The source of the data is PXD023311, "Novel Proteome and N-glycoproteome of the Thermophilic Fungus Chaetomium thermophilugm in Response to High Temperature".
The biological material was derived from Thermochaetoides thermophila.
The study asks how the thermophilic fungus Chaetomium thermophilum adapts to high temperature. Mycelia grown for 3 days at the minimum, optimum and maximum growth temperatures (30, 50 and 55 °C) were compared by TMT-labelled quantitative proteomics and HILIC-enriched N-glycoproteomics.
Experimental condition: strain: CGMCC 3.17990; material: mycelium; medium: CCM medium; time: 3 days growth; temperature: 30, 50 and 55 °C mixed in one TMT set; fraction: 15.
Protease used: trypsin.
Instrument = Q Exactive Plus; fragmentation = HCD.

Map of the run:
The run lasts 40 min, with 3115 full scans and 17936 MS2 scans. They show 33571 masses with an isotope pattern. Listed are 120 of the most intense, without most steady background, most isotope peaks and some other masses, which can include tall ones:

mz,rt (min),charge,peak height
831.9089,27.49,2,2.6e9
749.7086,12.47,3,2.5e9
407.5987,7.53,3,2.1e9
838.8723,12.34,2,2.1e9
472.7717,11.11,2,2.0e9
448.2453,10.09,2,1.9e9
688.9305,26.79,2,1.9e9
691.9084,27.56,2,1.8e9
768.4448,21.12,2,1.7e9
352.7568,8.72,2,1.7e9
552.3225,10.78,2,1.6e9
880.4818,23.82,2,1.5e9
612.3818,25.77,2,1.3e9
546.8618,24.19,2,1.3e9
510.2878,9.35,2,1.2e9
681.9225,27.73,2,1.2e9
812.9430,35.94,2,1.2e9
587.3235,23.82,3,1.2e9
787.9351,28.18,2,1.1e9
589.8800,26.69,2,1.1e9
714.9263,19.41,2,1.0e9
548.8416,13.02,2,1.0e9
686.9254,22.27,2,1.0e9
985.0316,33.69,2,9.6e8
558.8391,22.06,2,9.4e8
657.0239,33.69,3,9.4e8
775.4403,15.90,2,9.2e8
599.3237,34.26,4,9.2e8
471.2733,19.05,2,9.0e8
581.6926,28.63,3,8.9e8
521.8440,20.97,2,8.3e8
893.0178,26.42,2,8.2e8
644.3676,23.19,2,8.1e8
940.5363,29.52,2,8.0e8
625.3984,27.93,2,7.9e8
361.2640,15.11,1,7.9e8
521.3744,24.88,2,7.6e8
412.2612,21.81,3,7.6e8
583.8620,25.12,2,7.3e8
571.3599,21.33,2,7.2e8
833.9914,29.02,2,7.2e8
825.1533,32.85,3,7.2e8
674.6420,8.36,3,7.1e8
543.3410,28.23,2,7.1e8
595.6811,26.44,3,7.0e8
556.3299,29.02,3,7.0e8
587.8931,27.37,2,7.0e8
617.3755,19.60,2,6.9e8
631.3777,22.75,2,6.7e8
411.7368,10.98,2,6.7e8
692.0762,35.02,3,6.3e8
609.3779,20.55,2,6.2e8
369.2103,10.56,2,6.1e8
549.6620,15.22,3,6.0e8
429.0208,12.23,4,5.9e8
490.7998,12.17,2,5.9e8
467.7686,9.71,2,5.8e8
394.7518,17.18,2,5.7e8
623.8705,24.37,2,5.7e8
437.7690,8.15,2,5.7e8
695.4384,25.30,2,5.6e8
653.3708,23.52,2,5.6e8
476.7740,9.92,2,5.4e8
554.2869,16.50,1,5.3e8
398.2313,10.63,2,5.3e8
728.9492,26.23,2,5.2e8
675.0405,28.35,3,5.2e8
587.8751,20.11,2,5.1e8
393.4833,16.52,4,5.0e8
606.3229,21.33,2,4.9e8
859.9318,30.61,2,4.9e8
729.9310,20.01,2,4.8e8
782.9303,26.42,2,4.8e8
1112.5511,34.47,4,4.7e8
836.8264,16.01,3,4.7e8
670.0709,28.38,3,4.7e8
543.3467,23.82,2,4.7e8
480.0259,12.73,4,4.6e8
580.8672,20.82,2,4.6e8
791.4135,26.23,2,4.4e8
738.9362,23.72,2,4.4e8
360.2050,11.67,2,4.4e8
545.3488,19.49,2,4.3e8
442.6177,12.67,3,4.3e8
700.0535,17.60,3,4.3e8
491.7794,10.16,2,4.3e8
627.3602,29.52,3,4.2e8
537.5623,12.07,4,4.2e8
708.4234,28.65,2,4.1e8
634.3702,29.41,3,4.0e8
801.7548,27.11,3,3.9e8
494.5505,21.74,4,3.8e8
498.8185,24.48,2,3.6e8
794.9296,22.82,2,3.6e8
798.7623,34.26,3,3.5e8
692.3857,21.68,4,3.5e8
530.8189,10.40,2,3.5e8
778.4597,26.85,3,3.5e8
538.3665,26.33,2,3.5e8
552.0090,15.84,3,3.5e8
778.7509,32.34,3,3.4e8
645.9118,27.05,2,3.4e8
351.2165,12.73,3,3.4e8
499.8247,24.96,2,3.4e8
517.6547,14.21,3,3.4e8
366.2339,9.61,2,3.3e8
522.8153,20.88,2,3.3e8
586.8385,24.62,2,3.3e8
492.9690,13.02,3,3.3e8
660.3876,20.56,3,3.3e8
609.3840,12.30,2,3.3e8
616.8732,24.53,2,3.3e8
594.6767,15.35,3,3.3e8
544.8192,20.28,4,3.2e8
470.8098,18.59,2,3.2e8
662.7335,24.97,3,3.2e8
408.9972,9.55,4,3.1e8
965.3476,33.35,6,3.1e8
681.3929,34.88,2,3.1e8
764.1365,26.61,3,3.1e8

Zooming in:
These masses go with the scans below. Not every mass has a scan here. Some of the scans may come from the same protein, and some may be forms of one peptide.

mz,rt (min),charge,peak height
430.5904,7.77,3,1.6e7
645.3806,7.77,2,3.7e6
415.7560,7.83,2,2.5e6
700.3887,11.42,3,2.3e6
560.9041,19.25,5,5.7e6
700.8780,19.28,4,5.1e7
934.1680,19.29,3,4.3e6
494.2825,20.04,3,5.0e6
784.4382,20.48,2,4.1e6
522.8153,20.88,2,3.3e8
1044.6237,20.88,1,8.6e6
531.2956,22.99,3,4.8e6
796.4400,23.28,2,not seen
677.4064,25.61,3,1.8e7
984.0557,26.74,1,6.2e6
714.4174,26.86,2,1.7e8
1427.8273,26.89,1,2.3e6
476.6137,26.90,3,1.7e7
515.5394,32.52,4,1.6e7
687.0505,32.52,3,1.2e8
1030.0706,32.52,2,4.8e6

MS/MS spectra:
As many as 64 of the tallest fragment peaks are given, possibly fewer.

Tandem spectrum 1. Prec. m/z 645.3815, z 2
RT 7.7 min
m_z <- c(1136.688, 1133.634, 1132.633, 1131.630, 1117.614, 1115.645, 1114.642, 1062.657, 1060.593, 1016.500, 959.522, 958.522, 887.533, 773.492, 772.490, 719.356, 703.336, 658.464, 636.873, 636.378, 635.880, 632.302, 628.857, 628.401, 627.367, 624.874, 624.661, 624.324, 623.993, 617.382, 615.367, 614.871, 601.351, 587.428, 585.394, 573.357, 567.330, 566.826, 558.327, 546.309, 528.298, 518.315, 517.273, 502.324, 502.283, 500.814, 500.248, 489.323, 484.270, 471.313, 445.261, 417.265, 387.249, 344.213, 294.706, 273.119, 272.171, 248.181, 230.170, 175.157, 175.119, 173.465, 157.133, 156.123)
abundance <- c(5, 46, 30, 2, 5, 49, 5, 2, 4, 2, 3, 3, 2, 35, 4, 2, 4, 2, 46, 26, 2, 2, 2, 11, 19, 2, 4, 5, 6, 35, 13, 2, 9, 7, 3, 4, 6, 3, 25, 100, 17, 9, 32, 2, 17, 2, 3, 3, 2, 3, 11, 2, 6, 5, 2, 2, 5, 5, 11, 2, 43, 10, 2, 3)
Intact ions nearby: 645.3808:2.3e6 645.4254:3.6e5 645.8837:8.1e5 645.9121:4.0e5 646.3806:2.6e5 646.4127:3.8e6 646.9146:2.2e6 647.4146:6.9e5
Matched peaks: 175.119 y1+, 230.170 whole tag, 273.119 y2-NH3+, 500.248 y4-NH3+, 500.814 b5++, 517.273 y4+, 558.327 b6++, 587.428 b1+, 632.302 y5+, 636.378 prec-H2O++, 636.873 prec-NH3++, 658.464 b2+, 703.336 y6+, 773.492 b3+, 887.533 b4+, 1115.645 b6+
Proposed sequence: (tmt)-K(tmt)ADNIDR
ID confidence: 99%
Source protein: Clustered mitochondria protein homolog (CLU1, G0S6Y4, Chaetomium thermophilum)

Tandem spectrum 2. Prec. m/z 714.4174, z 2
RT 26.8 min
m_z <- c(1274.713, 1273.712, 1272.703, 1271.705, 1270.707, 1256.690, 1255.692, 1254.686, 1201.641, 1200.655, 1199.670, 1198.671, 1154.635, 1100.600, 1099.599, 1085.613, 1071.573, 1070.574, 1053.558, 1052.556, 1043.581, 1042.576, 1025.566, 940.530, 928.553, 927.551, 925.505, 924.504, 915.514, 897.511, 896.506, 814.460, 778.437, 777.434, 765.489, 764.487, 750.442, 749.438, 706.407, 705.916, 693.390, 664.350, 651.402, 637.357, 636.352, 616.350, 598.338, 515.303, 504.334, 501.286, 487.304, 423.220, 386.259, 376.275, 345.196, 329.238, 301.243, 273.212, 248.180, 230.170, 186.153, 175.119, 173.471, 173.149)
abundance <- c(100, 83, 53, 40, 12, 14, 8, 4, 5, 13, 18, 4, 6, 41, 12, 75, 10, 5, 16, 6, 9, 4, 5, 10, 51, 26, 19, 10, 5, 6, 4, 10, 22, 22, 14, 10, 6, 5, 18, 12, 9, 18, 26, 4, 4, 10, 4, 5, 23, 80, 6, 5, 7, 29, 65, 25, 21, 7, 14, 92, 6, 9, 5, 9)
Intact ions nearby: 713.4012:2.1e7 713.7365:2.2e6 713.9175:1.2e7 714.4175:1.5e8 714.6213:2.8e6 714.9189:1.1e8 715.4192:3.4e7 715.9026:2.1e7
Matched peaks: 230.170 whole tag, 301.243 a1+, 329.238 b1+, 376.275 y1+, 386.259 b2+, 487.304 y2-NH3+, 501.286 b3+, 504.334 y2+, 636.352 a4+, 651.402 y3+, 664.350 b4+, 749.438 a5+, 764.487 y4+, 777.434 b5+, 896.506 a6+, 924.504 b6+, 927.551 y5+, 1042.576 y6+, 1052.556 b7+, 1099.599 y7+
Proposed sequence: (tmt)-VGDYLFQK(tmt)
ID confidence: 99%
Source protein: 4-aminobutyrate aminotransferase (CTHT_0025770, G0S677, Chaetomium thermophilum)

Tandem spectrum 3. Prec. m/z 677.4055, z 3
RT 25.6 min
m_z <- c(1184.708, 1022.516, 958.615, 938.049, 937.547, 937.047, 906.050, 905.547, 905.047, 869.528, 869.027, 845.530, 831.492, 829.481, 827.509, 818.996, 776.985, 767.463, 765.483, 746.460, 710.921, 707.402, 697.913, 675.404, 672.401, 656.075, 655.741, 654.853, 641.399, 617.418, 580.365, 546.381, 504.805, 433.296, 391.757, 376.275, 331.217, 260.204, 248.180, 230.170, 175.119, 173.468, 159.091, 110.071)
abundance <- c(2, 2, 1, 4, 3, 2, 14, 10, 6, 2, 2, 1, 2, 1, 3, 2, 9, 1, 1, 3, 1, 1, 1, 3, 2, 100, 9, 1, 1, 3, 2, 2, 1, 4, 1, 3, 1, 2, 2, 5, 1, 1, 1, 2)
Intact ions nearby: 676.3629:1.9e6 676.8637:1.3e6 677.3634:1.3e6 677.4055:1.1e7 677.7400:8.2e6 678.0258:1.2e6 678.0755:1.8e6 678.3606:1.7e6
Matched peaks: 230.170 whole tag, 376.275 y1+, 433.296 y2+, 546.381 y3+, 617.418 y4+, 656.075 prec-CH4SO+++, 672.401 b4-H2O+, 707.402 b10++, 746.460 y5+, 776.985 y12++, 818.996 y13-NH3++, 827.509 y13++, 829.481 b5-NH3+, 845.530 y6+, 958.615 y7+, 1184.708 y9+
Proposed sequence: (tmt)-M(ox)TVLRPELVEALGK(tmt)
ID confidence: 99%
Source protein: Clustered mitochondria protein homolog (CLU1, G0S6Y4, Chaetomium thermophilum)

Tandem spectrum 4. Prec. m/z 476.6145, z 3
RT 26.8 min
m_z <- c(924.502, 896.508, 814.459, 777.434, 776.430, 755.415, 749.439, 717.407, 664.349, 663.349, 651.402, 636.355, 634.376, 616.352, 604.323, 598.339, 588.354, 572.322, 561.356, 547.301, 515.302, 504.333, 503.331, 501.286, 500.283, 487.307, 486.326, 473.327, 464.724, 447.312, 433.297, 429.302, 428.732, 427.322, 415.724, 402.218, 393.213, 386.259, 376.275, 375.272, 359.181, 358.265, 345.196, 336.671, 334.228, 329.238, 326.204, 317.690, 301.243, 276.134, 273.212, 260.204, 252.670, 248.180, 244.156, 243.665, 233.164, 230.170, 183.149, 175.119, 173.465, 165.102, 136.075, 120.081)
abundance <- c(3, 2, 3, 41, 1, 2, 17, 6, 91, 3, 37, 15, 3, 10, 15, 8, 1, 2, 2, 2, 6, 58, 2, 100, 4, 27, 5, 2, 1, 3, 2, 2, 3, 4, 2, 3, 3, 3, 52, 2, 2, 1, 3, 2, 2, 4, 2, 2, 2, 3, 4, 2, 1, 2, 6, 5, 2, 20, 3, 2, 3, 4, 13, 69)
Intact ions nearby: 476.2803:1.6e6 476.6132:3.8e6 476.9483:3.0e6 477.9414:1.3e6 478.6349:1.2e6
The same neutral mass as scan 2, in a different charge state and at about the same time. Recurring here: that scan's b2+, b3+, b4+, b5+, b6+, y1+, y2+ and y3+.
Matched peaks: 120.081 immonium F, 136.075 immonium Y, 230.170 whole tag, 244.156 y2-NH3++, 252.670 y2++, 276.134 int(FQ), 301.243 a1+, 317.690 y3-NH3++, 326.204 y3++, 329.238 b1+, 358.265 a2+, 376.275 y1+, 386.259 b2+, 486.326 y2-H2O+, 487.307 y2-NH3+, 501.286 b3+, 504.333 y2+, 634.376 y3-NH3+, 636.355 a4+, 651.402 y3+, 664.349 b4+, 749.439 a5+, 777.434 b5+, 896.508 a6+, 924.502 b6+
Proposed sequence: (tmt)-VGDYLFQK(tmt)
ID confidence: 99%
Source protein: 4-aminobutyrate aminotransferase (CTHT_0025770, G0S677, Chaetomium thermophilum)

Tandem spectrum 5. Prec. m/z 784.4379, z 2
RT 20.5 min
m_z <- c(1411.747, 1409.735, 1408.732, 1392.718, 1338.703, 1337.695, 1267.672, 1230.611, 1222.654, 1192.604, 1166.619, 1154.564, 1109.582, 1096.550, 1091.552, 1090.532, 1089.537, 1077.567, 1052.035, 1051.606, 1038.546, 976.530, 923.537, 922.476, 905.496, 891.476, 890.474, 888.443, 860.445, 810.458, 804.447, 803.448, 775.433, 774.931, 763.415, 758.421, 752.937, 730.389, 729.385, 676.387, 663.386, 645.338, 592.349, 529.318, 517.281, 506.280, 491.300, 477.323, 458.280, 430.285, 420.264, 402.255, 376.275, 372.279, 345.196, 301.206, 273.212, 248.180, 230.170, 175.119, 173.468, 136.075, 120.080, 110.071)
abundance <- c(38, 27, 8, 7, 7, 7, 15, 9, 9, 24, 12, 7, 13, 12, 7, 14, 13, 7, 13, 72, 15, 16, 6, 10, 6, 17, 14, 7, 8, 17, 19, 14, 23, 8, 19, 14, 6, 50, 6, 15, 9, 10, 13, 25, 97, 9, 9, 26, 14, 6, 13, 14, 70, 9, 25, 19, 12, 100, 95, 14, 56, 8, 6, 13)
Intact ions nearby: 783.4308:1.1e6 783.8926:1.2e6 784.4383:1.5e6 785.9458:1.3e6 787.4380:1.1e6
Matched peaks: 120.080 immonium F, 230.170 whole tag, 345.196 b1+, 376.275 y1+, 430.285 a2+, 458.280 b2+, 477.323 y2+, 529.318 b3+, 592.349 y3+, 676.387 b4+, 763.415 b5+, 803.448 y5+, 804.447 y5+ iso1, 890.474 y6+, 891.476 y6+ iso1, 1089.537 b8+, 1090.532 b8+ iso1, 1091.552 y8-NH3+
Proposed sequence: (tmt)-DLAFSPNDTK(tmt) via the M+2 peak
ID confidence: 99%
Source protein: Polyadenylation factor subunit 2 (CTHT_0069460, G0SHB8, Chaetomium thermophilum)

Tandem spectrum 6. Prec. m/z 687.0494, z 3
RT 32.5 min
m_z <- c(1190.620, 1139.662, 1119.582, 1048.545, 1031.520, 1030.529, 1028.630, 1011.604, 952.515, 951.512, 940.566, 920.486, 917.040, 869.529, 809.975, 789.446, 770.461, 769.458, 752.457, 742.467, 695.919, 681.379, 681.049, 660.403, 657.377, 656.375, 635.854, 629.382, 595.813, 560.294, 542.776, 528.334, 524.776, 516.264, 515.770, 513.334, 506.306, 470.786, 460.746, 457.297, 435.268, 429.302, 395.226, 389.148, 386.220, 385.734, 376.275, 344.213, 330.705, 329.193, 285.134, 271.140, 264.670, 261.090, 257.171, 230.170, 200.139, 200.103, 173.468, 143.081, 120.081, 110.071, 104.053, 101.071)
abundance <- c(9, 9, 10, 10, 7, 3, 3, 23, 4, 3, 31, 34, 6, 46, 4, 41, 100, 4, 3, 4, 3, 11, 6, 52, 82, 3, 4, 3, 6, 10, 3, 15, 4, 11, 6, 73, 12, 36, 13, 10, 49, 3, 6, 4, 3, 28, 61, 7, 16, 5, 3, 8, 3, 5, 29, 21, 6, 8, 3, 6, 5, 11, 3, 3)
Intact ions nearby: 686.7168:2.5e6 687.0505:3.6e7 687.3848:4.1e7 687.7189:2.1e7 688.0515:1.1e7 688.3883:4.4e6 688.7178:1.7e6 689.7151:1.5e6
Matched peaks: 101.071 immonium Q, 104.053 immonium M, 110.071 immonium H, 120.081 immonium F, 143.081 int(AA), 200.103 int(AQ), 230.170 whole tag, 257.171 y2++, 261.090 int(ME), 271.140 int(AAQ), 285.134 int(FH), 330.705 y3++, 344.213 b1+, 376.275 y1+, 386.220 y4-H2O++, 389.148 int(QME), 395.226 y4++, 429.302 a2+, 457.297 b2+, 460.746 y5++, 513.334 y2+, 515.770 y6-H2O++, 516.264 y6-NH3++, 524.776 y6++, 528.334 b3+, 560.294 y7++, 595.813 y8++, 629.382 a4+, 657.377 b4+, 660.403 y3+, 681.049 prec-H2O+++, 681.379 prec-NH3+++, 742.467 a5+, 752.457 b5-H2O+, 770.461 b5+, 789.446 y4+, 869.529 b6+, 920.486 y5+, 940.566 b7+, 1011.604 b8+, 1030.529 y6-H2O+, 1031.520 y6-NH3+, 1048.545 y6+, 1119.582 y7+, 1139.662 b9+, 1190.620 y8+
Proposed sequence: (tmt)-NLAELVAAQMEFHK(tmt)
ID confidence: 99%
Source protein: Putative golgi vesicle protein (CTHT_0032960, G0S5H3, Chaetomium thermophilum)

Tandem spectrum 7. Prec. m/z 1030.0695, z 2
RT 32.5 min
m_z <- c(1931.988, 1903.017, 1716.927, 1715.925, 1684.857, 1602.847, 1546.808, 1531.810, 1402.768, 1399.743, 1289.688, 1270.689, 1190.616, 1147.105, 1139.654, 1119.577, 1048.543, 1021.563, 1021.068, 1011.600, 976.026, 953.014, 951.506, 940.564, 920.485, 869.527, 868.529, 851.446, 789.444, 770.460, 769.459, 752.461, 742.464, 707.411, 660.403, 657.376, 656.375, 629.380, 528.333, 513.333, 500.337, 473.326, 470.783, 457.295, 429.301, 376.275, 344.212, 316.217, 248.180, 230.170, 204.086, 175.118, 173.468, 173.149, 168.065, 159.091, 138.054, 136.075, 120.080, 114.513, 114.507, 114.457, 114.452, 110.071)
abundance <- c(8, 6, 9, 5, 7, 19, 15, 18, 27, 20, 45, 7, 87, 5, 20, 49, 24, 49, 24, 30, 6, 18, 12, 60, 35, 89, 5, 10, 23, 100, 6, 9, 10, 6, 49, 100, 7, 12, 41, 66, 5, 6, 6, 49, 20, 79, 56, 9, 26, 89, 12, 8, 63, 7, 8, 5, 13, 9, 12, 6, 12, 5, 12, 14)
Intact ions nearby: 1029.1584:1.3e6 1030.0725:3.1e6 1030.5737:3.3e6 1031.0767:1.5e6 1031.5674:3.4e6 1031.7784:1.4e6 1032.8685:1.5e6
The same neutral mass as scan 6, at another charge and at about the same time. Recurring here: that scan's y1+, y2+, y3+, y4+, y5+, y6+, y7+ and y8+.
Matched peaks: 110.071 immonium H, 120.080 immonium F, 230.170 whole tag, 316.217 a1+, 344.212 b1+, 376.275 y1+, 429.301 a2+, 457.295 b2+, 500.337 a3+, 513.333 y2+, 528.333 b3+, 629.380 a4+, 657.376 b4+, 660.403 y3+, 742.464 a5+, 770.460 b5+, 789.444 y4+, 869.527 b6+, 920.485 y5+, 940.564 b7+, 1011.600 b8+, 1021.068 prec-H2O++, 1021.563 prec-NH3++, 1048.543 y6+, 1119.577 y7+, 1139.654 b9+, 1190.616 y8+, 1270.689 b10+, 1289.688 y9+, 1399.743 b11+, 1402.768 y10+, 1531.810 y11+, 1546.808 b12+, 1602.847 y12+, 1715.925 y13+, 1716.927 y13+ iso1
Proposed sequence: (tmt)-NLAELVAAQMEFHK(tmt)
ID confidence: 99%
Source protein: Putative golgi vesicle protein (CTHT_0032960, G0S5H3, Chaetomium thermophilum)

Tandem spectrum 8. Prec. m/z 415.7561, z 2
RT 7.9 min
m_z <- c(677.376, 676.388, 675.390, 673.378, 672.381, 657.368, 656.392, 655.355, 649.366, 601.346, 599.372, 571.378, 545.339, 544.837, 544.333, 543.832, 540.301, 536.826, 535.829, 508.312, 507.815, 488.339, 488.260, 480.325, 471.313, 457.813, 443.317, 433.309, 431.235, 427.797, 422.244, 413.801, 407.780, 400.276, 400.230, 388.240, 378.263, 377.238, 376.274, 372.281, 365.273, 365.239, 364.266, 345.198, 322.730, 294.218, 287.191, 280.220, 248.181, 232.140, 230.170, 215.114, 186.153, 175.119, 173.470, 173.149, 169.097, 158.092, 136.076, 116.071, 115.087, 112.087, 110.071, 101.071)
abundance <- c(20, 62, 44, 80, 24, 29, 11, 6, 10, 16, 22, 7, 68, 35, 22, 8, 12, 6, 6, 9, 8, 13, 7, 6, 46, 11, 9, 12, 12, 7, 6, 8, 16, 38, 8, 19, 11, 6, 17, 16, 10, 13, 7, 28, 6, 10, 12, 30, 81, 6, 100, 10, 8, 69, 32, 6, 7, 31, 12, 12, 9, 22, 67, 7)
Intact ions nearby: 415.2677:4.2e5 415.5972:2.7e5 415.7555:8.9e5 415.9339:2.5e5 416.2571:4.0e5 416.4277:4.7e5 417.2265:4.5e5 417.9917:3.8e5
Matched peaks: no ion series assigned
Proposed sequence: no confident match

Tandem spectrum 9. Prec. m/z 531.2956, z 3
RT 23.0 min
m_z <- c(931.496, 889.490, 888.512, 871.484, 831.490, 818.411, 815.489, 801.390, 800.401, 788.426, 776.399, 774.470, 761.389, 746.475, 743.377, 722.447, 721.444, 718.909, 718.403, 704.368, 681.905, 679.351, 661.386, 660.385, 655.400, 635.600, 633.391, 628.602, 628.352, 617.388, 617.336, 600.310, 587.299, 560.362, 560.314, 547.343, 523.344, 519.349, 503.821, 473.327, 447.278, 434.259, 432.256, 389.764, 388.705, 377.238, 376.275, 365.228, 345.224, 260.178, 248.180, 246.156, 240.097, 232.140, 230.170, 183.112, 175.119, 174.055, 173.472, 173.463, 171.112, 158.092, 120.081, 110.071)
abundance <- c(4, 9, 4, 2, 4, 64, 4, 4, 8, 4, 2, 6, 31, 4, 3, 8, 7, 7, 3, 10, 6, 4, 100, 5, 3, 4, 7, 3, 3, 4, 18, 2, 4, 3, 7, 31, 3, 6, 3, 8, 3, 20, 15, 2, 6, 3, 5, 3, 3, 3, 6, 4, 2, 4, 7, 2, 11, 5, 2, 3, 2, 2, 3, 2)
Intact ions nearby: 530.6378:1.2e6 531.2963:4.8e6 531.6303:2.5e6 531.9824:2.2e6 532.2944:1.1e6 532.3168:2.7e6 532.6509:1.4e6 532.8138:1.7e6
Matched peaks: 120.081 immonium F, 158.092 y1-NH3+, 171.112 int(GI), 175.119 y1+, 230.170 whole tag, 345.224 y3+, 377.238 b1+, 432.256 y4+, 434.259 b2+, 519.349 a3+, 547.343 b3+, 560.314 y5+, 600.310 y6-NH3+, 617.336 y6+, 633.391 a4+, 661.386 b4+, 704.368 y7+, 743.377 y8-H2O+, 746.475 a5+, 761.389 y8+, 774.470 b5+, 800.401 y9-H2O+, 801.390 y9-NH3+, 818.411 y9+, 831.490 b6+, 871.484 b7-NH3+, 888.512 b7+, 931.496 y10+
Proposed sequence: (tmt)-FGINIGGSGQSAVR
ID confidence: 99%
Source protein: 4-aminobutyrate aminotransferase (CTHT_0025770, G0S677, Chaetomium thermophilum)

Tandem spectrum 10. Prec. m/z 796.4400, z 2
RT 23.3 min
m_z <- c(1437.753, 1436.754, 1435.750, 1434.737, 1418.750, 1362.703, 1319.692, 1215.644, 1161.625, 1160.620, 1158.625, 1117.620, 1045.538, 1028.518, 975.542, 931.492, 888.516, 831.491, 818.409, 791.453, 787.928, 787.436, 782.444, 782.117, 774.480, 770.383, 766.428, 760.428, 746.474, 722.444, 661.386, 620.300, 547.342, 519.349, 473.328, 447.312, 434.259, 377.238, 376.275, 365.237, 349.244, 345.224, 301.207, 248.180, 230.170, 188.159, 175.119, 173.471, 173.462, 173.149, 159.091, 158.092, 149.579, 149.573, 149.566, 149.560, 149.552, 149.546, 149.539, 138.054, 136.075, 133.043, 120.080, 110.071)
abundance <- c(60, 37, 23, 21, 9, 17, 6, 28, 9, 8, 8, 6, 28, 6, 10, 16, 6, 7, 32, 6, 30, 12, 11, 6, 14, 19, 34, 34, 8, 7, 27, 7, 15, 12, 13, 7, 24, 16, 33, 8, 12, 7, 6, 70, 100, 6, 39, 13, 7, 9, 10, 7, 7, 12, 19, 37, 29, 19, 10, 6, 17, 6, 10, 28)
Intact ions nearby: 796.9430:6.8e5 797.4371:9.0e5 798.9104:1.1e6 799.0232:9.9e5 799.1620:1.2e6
Same neutral mass as scan 9, at another charge and at about the same time. Recurring here: scan 9's b3+, b4+, b6+, b7+, y1+, y3+, y9+ and y10+.
Matched peaks: 120.080 immonium F, 158.092 y1-NH3+, 175.119 y1+, 230.170 whole tag, 345.224 y3+, 349.244 a1+, 377.238 b1+, 434.259 b2+, 519.349 a3+, 547.342 b3+, 661.386 b4+, 787.436 prec-H2O++, 787.928 prec-NH3++, 818.409 y9+, 831.491 b6+, 888.516 b7+, 931.492 y10+, 975.542 b8+, 1028.518 y11-NH3+, 1045.538 y11+, 1158.625 y12+, 1160.620 b10+, 1161.625 b10+ iso1, 1215.644 y13+
Proposed sequence: (tmt)-FGINIGGSGQSAVR
ID confidence: 99%
Source protein: 4-aminobutyrate aminotransferase (CTHT_0025770, G0S677, Chaetomium thermophilum)

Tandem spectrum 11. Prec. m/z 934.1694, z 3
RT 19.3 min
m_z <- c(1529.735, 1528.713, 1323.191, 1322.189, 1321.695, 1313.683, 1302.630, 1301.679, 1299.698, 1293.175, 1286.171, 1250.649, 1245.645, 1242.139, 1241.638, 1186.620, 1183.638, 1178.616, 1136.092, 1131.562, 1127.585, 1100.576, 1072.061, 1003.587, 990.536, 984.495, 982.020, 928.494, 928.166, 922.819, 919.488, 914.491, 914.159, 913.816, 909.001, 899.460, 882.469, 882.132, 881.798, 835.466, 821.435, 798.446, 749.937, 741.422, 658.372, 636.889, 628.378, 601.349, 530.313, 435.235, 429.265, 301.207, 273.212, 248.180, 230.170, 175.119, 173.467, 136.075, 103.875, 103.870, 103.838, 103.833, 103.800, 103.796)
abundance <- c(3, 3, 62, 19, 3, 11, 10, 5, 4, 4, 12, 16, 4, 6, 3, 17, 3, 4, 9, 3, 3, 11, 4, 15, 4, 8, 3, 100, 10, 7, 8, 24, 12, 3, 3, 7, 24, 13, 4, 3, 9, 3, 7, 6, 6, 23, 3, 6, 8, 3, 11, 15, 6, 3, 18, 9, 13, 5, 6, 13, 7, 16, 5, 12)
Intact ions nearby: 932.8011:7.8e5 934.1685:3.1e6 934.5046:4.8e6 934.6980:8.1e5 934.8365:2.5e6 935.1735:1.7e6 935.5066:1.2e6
Matched peaks: 136.075 immonium Y, 175.119 y1+, 230.170 whole tag, 273.212 a1+, 301.207 b1+, 429.265 b2+, 435.235 y3+, 530.313 b3+, 601.349 b4+, 628.378 y8-NH3++, 636.889 y8++, 658.372 b5+, 741.422 y10-NH3++, 749.937 y10++, 798.446 y11-NH3++, 821.435 b6+, 835.466 y12++, 899.460 b14++, 909.001 y13++, 928.166 prec-H2O+++, 928.494 prec-NH3+++, 982.020 y14-NH3++, 984.495 b7+, 990.536 y14++, 1003.587 y6+, 1072.061 y15++, 1100.576 y16++, 1127.585 y17-NH3++, 1131.562 b8+, 1136.092 y17++, 1183.638 b17++, 1186.620 y18++, 1241.638 y19-H2O++, 1242.139 y19-NH3++, 1250.649 y19++, 1302.630 b10+, 1313.683 b19++, 1528.713 b12+
Proposed sequence: (tmt)-AQTAGYYFGNPELRPNK(tmt)PYR
ID confidence: 99%
Source protein: 4-aminobutyrate aminotransferase (CTHT_0025770, G0S677, Chaetomium thermophilum)

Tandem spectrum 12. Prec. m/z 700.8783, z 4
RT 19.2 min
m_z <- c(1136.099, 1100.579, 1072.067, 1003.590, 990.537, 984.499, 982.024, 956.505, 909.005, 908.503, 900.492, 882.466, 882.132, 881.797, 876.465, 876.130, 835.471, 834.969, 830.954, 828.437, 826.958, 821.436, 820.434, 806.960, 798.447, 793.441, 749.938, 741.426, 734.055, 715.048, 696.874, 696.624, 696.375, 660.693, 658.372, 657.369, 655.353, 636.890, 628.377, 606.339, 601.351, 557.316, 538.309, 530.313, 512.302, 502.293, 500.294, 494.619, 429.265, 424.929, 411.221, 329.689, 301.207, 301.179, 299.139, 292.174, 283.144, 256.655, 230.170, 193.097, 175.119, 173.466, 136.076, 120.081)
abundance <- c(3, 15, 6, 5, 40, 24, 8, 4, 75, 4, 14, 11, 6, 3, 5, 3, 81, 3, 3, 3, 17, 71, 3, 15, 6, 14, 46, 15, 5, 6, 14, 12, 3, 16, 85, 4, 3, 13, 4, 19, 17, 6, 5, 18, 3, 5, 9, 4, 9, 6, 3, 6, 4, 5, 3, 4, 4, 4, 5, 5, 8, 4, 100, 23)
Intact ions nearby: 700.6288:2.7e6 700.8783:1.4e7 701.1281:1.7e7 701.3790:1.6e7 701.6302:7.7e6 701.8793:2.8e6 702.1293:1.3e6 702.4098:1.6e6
Same neutral mass as scan 11, at another charge and at about the same time. Shared peaks include that scan's y8++, y10++, y12++, y13++, y14++, y15++, y16++ and y17++.
Matched peaks: 120.081 immonium F, 136.076 immonium Y, 175.119 y1+, 230.170 whole tag, 301.207 b1+, 424.929 y8+++, 429.265 b2+, 500.294 y10+++, 502.293 y6++, 512.302 b3-H2O+, 530.313 b3+, 538.309 y11+++, 557.316 y12+++, 601.351 b4+, 606.339 y13+++, 628.377 y8-NH3++, 636.890 y8++, 658.372 b5+, 660.693 y14+++, 696.375 prec-H2O++++, 696.624 prec-NH3++++, 696.874 prec-NH3++++ iso1, 715.048 y15+++, 734.055 y16+++, 741.426 y10-NH3++, 749.938 y10++, 793.441 a6+, 798.447 y11-NH3++, 806.960 y11++, 821.436 b6+, 826.958 y12-NH3++, 835.471 y12++, 876.130 b19+++, 876.465 b19+++ iso1, 900.492 y13-NH3++, 909.005 y13++, 956.505 a7+, 982.024 y14-NH3++, 984.499 b7+, 990.537 y14++, 1003.590 y6+, 1072.067 y15++, 1100.579 y16++, 1136.099 y17++
Proposed sequence: (tmt)-AQTAGYYFGNPELRPNK(tmt)PYR
ID confidence: 99%
Source protein: 4-aminobutyrate aminotransferase (CTHT_0025770, G0S677, Chaetomium thermophilum)

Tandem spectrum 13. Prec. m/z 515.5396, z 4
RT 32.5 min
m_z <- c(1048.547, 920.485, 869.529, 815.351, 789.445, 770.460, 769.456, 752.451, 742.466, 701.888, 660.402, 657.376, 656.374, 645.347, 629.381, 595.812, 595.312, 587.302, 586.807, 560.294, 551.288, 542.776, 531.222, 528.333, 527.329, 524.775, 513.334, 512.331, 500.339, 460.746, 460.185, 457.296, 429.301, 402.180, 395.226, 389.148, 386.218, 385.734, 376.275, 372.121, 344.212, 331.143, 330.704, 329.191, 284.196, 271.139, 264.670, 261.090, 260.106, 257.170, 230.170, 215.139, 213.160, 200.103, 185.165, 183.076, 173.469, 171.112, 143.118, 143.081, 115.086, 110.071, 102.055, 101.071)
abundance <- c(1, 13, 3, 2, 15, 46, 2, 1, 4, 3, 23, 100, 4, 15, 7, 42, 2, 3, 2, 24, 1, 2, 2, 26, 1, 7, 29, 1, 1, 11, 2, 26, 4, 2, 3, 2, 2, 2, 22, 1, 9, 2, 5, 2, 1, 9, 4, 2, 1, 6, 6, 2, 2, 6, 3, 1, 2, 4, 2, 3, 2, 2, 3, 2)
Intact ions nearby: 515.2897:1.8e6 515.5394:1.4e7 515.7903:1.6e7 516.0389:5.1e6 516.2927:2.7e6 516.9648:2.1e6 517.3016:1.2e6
The same neutral mass as scan 6, in a different charge state and at about the same time. Shared peaks include scan 6's y4+, y4++, y5+, y5++, y6+, y6++, y7++ and y8++.
Matched peaks: 101.071 immonium Q, 102.055 immonium E, 110.071 immonium H, 115.086 int(AA-CO), 143.081 int(AA), 143.118 int(VA-CO), 171.112 int(VA), 185.165 int(LV-CO), 200.103 int(AQ), 213.160 int(LV), 230.170 whole tag, 257.170 y2++, 260.106 int(QM), 261.090 int(ME), 271.139 int(AAQ), 284.196 int(LVA), 330.704 y3++, 331.143 int(AQM), 344.212 b1+, 376.275 y1+, 386.218 y4-H2O++, 389.148 int(QME), 395.226 y4++, 402.180 int(AAQM), 429.301 a2+, 457.296 b2+, 460.185 int(AQME), 460.746 y5++, 500.339 a3+, 513.334 y2+, 524.775 y6++, 528.333 b3+, 551.288 y7-H2O++, 560.294 y7++, 586.807 y8-H2O++, 587.302 y8-NH3++, 595.812 y8++, 629.381 a4+, 645.347 y9++, 657.376 b4+, 660.402 y3+, 701.888 y10++, 742.466 a5+, 752.451 b5-H2O+, 770.460 b5+, 789.445 y4+, 869.529 b6+, 920.485 y5+, 1048.547 y6+
Proposed sequence: (tmt)-NLAELVAAQMEFHK(tmt)
ID confidence: 99%
Source protein: Putative golgi vesicle protein (CTHT_0032960, G0S5H3, Chaetomium thermophilum)

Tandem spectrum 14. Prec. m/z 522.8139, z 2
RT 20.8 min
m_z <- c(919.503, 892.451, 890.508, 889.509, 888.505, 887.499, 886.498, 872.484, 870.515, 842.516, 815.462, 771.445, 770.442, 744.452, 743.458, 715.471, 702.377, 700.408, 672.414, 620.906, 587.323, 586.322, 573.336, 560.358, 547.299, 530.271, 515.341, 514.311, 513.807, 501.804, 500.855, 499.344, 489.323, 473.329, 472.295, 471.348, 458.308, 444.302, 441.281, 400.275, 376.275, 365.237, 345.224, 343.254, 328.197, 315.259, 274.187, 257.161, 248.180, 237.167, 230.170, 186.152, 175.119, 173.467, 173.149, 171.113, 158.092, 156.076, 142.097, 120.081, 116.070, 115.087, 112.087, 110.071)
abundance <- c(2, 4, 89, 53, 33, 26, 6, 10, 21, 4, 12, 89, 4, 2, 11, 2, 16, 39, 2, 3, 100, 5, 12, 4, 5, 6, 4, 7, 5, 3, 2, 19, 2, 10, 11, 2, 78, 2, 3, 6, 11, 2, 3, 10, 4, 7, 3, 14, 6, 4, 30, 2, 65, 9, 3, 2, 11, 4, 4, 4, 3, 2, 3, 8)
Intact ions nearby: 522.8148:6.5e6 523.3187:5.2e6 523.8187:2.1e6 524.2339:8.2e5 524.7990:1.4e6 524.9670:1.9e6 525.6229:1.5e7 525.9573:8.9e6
Matched peaks: 112.087 immonium R-NH3, 158.092 y1-NH3+, 171.113 int(AV), 175.119 y1+, 230.170 whole tag, 257.161 y2-NH3+, 274.187 y2+, 315.259 a1+, 328.197 y3-NH3+, 343.254 b1+, 345.224 y3+, 441.281 y4-NH3+, 444.302 a2+, 458.308 y4+, 472.295 b2+, 513.807 prec-H2O++, 573.336 y5+, 587.323 b3+, 672.414 a4+, 700.408 b4+, 702.377 y6+, 771.445 b5+, 842.516 a6+, 870.515 b6+
Proposed sequence: (tmt)-LEDLAVR
ID confidence: 99%
Source protein: 4-aminobutyrate aminotransferase (CTHT_0025770, G0S677, Chaetomium thermophilum)

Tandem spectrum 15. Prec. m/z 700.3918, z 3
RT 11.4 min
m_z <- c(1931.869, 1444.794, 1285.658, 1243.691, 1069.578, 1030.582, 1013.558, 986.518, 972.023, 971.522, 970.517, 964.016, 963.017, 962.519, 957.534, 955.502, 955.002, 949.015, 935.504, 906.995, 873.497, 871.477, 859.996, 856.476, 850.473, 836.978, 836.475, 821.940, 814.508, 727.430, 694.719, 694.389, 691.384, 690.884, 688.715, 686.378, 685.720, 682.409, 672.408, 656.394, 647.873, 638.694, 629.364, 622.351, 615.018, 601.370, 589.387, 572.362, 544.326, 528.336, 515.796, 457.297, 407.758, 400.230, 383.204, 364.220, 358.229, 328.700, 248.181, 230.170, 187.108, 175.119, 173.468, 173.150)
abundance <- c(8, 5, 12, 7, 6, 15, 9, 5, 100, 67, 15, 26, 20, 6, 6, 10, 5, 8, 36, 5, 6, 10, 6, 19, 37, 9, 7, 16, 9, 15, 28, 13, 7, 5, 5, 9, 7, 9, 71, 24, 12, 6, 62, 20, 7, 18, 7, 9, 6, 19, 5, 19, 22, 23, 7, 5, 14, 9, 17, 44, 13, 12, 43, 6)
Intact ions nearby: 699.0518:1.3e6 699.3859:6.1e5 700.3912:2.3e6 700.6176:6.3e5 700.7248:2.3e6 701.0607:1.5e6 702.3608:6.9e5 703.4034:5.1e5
Matched peaks: 175.119 y1+, 230.170 whole tag, 358.229 b2+, 383.204 y3-NH3+, 400.230 y3+, 457.297 b3+, 515.796 y6++, 528.336 b4+, 622.351 y8++, 656.394 b5+, 694.389 prec-H2O+++, 694.719 prec-NH3+++, 727.430 b6+, 821.940 y12++, 850.473 b12++, 856.476 b7+, 871.477 y13++, 906.995 y14++, 963.017 b14++, 970.517 b8+, 1013.558 y6-NH3+, 1030.582 y6+, 1069.578 b9+, 1243.691 y8+
Proposed sequence: (tmt)-GAVAQAENVSE(cam)K(tmt)PQR
ID confidence: 75%
Close rivals: something unlisted, 25%
Source protein: Uncharacterized protein (CTHT_0003710, G0RZP6, Chaetomium thermophilum), if the peptide is right

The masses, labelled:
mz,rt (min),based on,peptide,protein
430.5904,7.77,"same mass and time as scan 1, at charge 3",(tmt)-K(tmt)ADNIDR,CLU1
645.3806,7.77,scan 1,(tmt)-K(tmt)ADNIDR,CLU1
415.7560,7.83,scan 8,unknown,-
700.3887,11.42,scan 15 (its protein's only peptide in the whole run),(tmt)-GAVAQAENVSE(cam)K(tmt)PQR (uncertain),"Uncharacterized protein (G0RZP6), if the peptide is right (rests on one peptide)"
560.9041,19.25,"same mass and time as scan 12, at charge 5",(tmt)-AQTAGYYFGNPELRPNK(tmt)PYR,4-aminobutyrate aminotransferase (G0S677)
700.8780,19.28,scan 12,(tmt)-AQTAGYYFGNPELRPNK(tmt)PYR,4-aminobutyrate aminotransferase (G0S677)
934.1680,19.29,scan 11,(tmt)-AQTAGYYFGNPELRPNK(tmt)PYR,4-aminobutyrate aminotransferase (G0S677)
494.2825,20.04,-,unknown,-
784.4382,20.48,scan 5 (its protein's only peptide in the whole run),(tmt)-DLAFSPNDTK(tmt) via the M+2 peak,Polyadenylation factor subunit 2 (G0SHB8) (rests on one peptide)
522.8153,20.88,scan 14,(tmt)-LEDLAVR,4-aminobutyrate aminotransferase (G0S677)
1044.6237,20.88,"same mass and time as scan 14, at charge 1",(tmt)-LEDLAVR,4-aminobutyrate aminotransferase (G0S677)
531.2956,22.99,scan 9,(tmt)-FGINIGGSGQSAVR,4-aminobutyrate aminotransferase (G0S677)
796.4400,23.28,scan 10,(tmt)-FGINIGGSGQSAVR,4-aminobutyrate aminotransferase (G0S677)
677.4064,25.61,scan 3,(tmt)-M(ox)TVLRPELVEALGK(tmt),CLU1
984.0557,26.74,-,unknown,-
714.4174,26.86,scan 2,(tmt)-VGDYLFQK(tmt),4-aminobutyrate aminotransferase (G0S677)
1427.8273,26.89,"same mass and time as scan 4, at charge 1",(tmt)-VGDYLFQK(tmt),4-aminobutyrate aminotransferase (G0S677)
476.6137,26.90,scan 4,(tmt)-VGDYLFQK(tmt),4-aminobutyrate aminotransferase (G0S677)
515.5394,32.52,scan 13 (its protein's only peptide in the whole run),(tmt)-NLAELVAAQMEFHK(tmt),Putative golgi vesicle protein (G0S5H3) (rests on one peptide)
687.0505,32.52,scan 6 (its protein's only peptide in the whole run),(tmt)-NLAELVAAQMEFHK(tmt),Putative golgi vesicle protein (G0S5H3) (rests on one peptide)
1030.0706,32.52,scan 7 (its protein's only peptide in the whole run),(tmt)-NLAELVAAQMEFHK(tmt),Putative golgi vesicle protein (G0S5H3) (rests on one peptide)

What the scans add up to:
- Scans 1 and 3: 2 peptides of Clustered mitochondria protein homolog (CLU1, G0S6Y4, Chaetomium thermophilum). These scans cover residues 575-588 and 649-655 of its 1276 residues.
- Scans 2, 4, 9, 10, 11, 12 and 14: 4 peptides of 4-aminobutyrate aminotransferase (CTHT_0025770, G0S677, Chaetomium thermophilum). These scans cover residues 366-385, 419-433 and 467-480 of its 506 residues.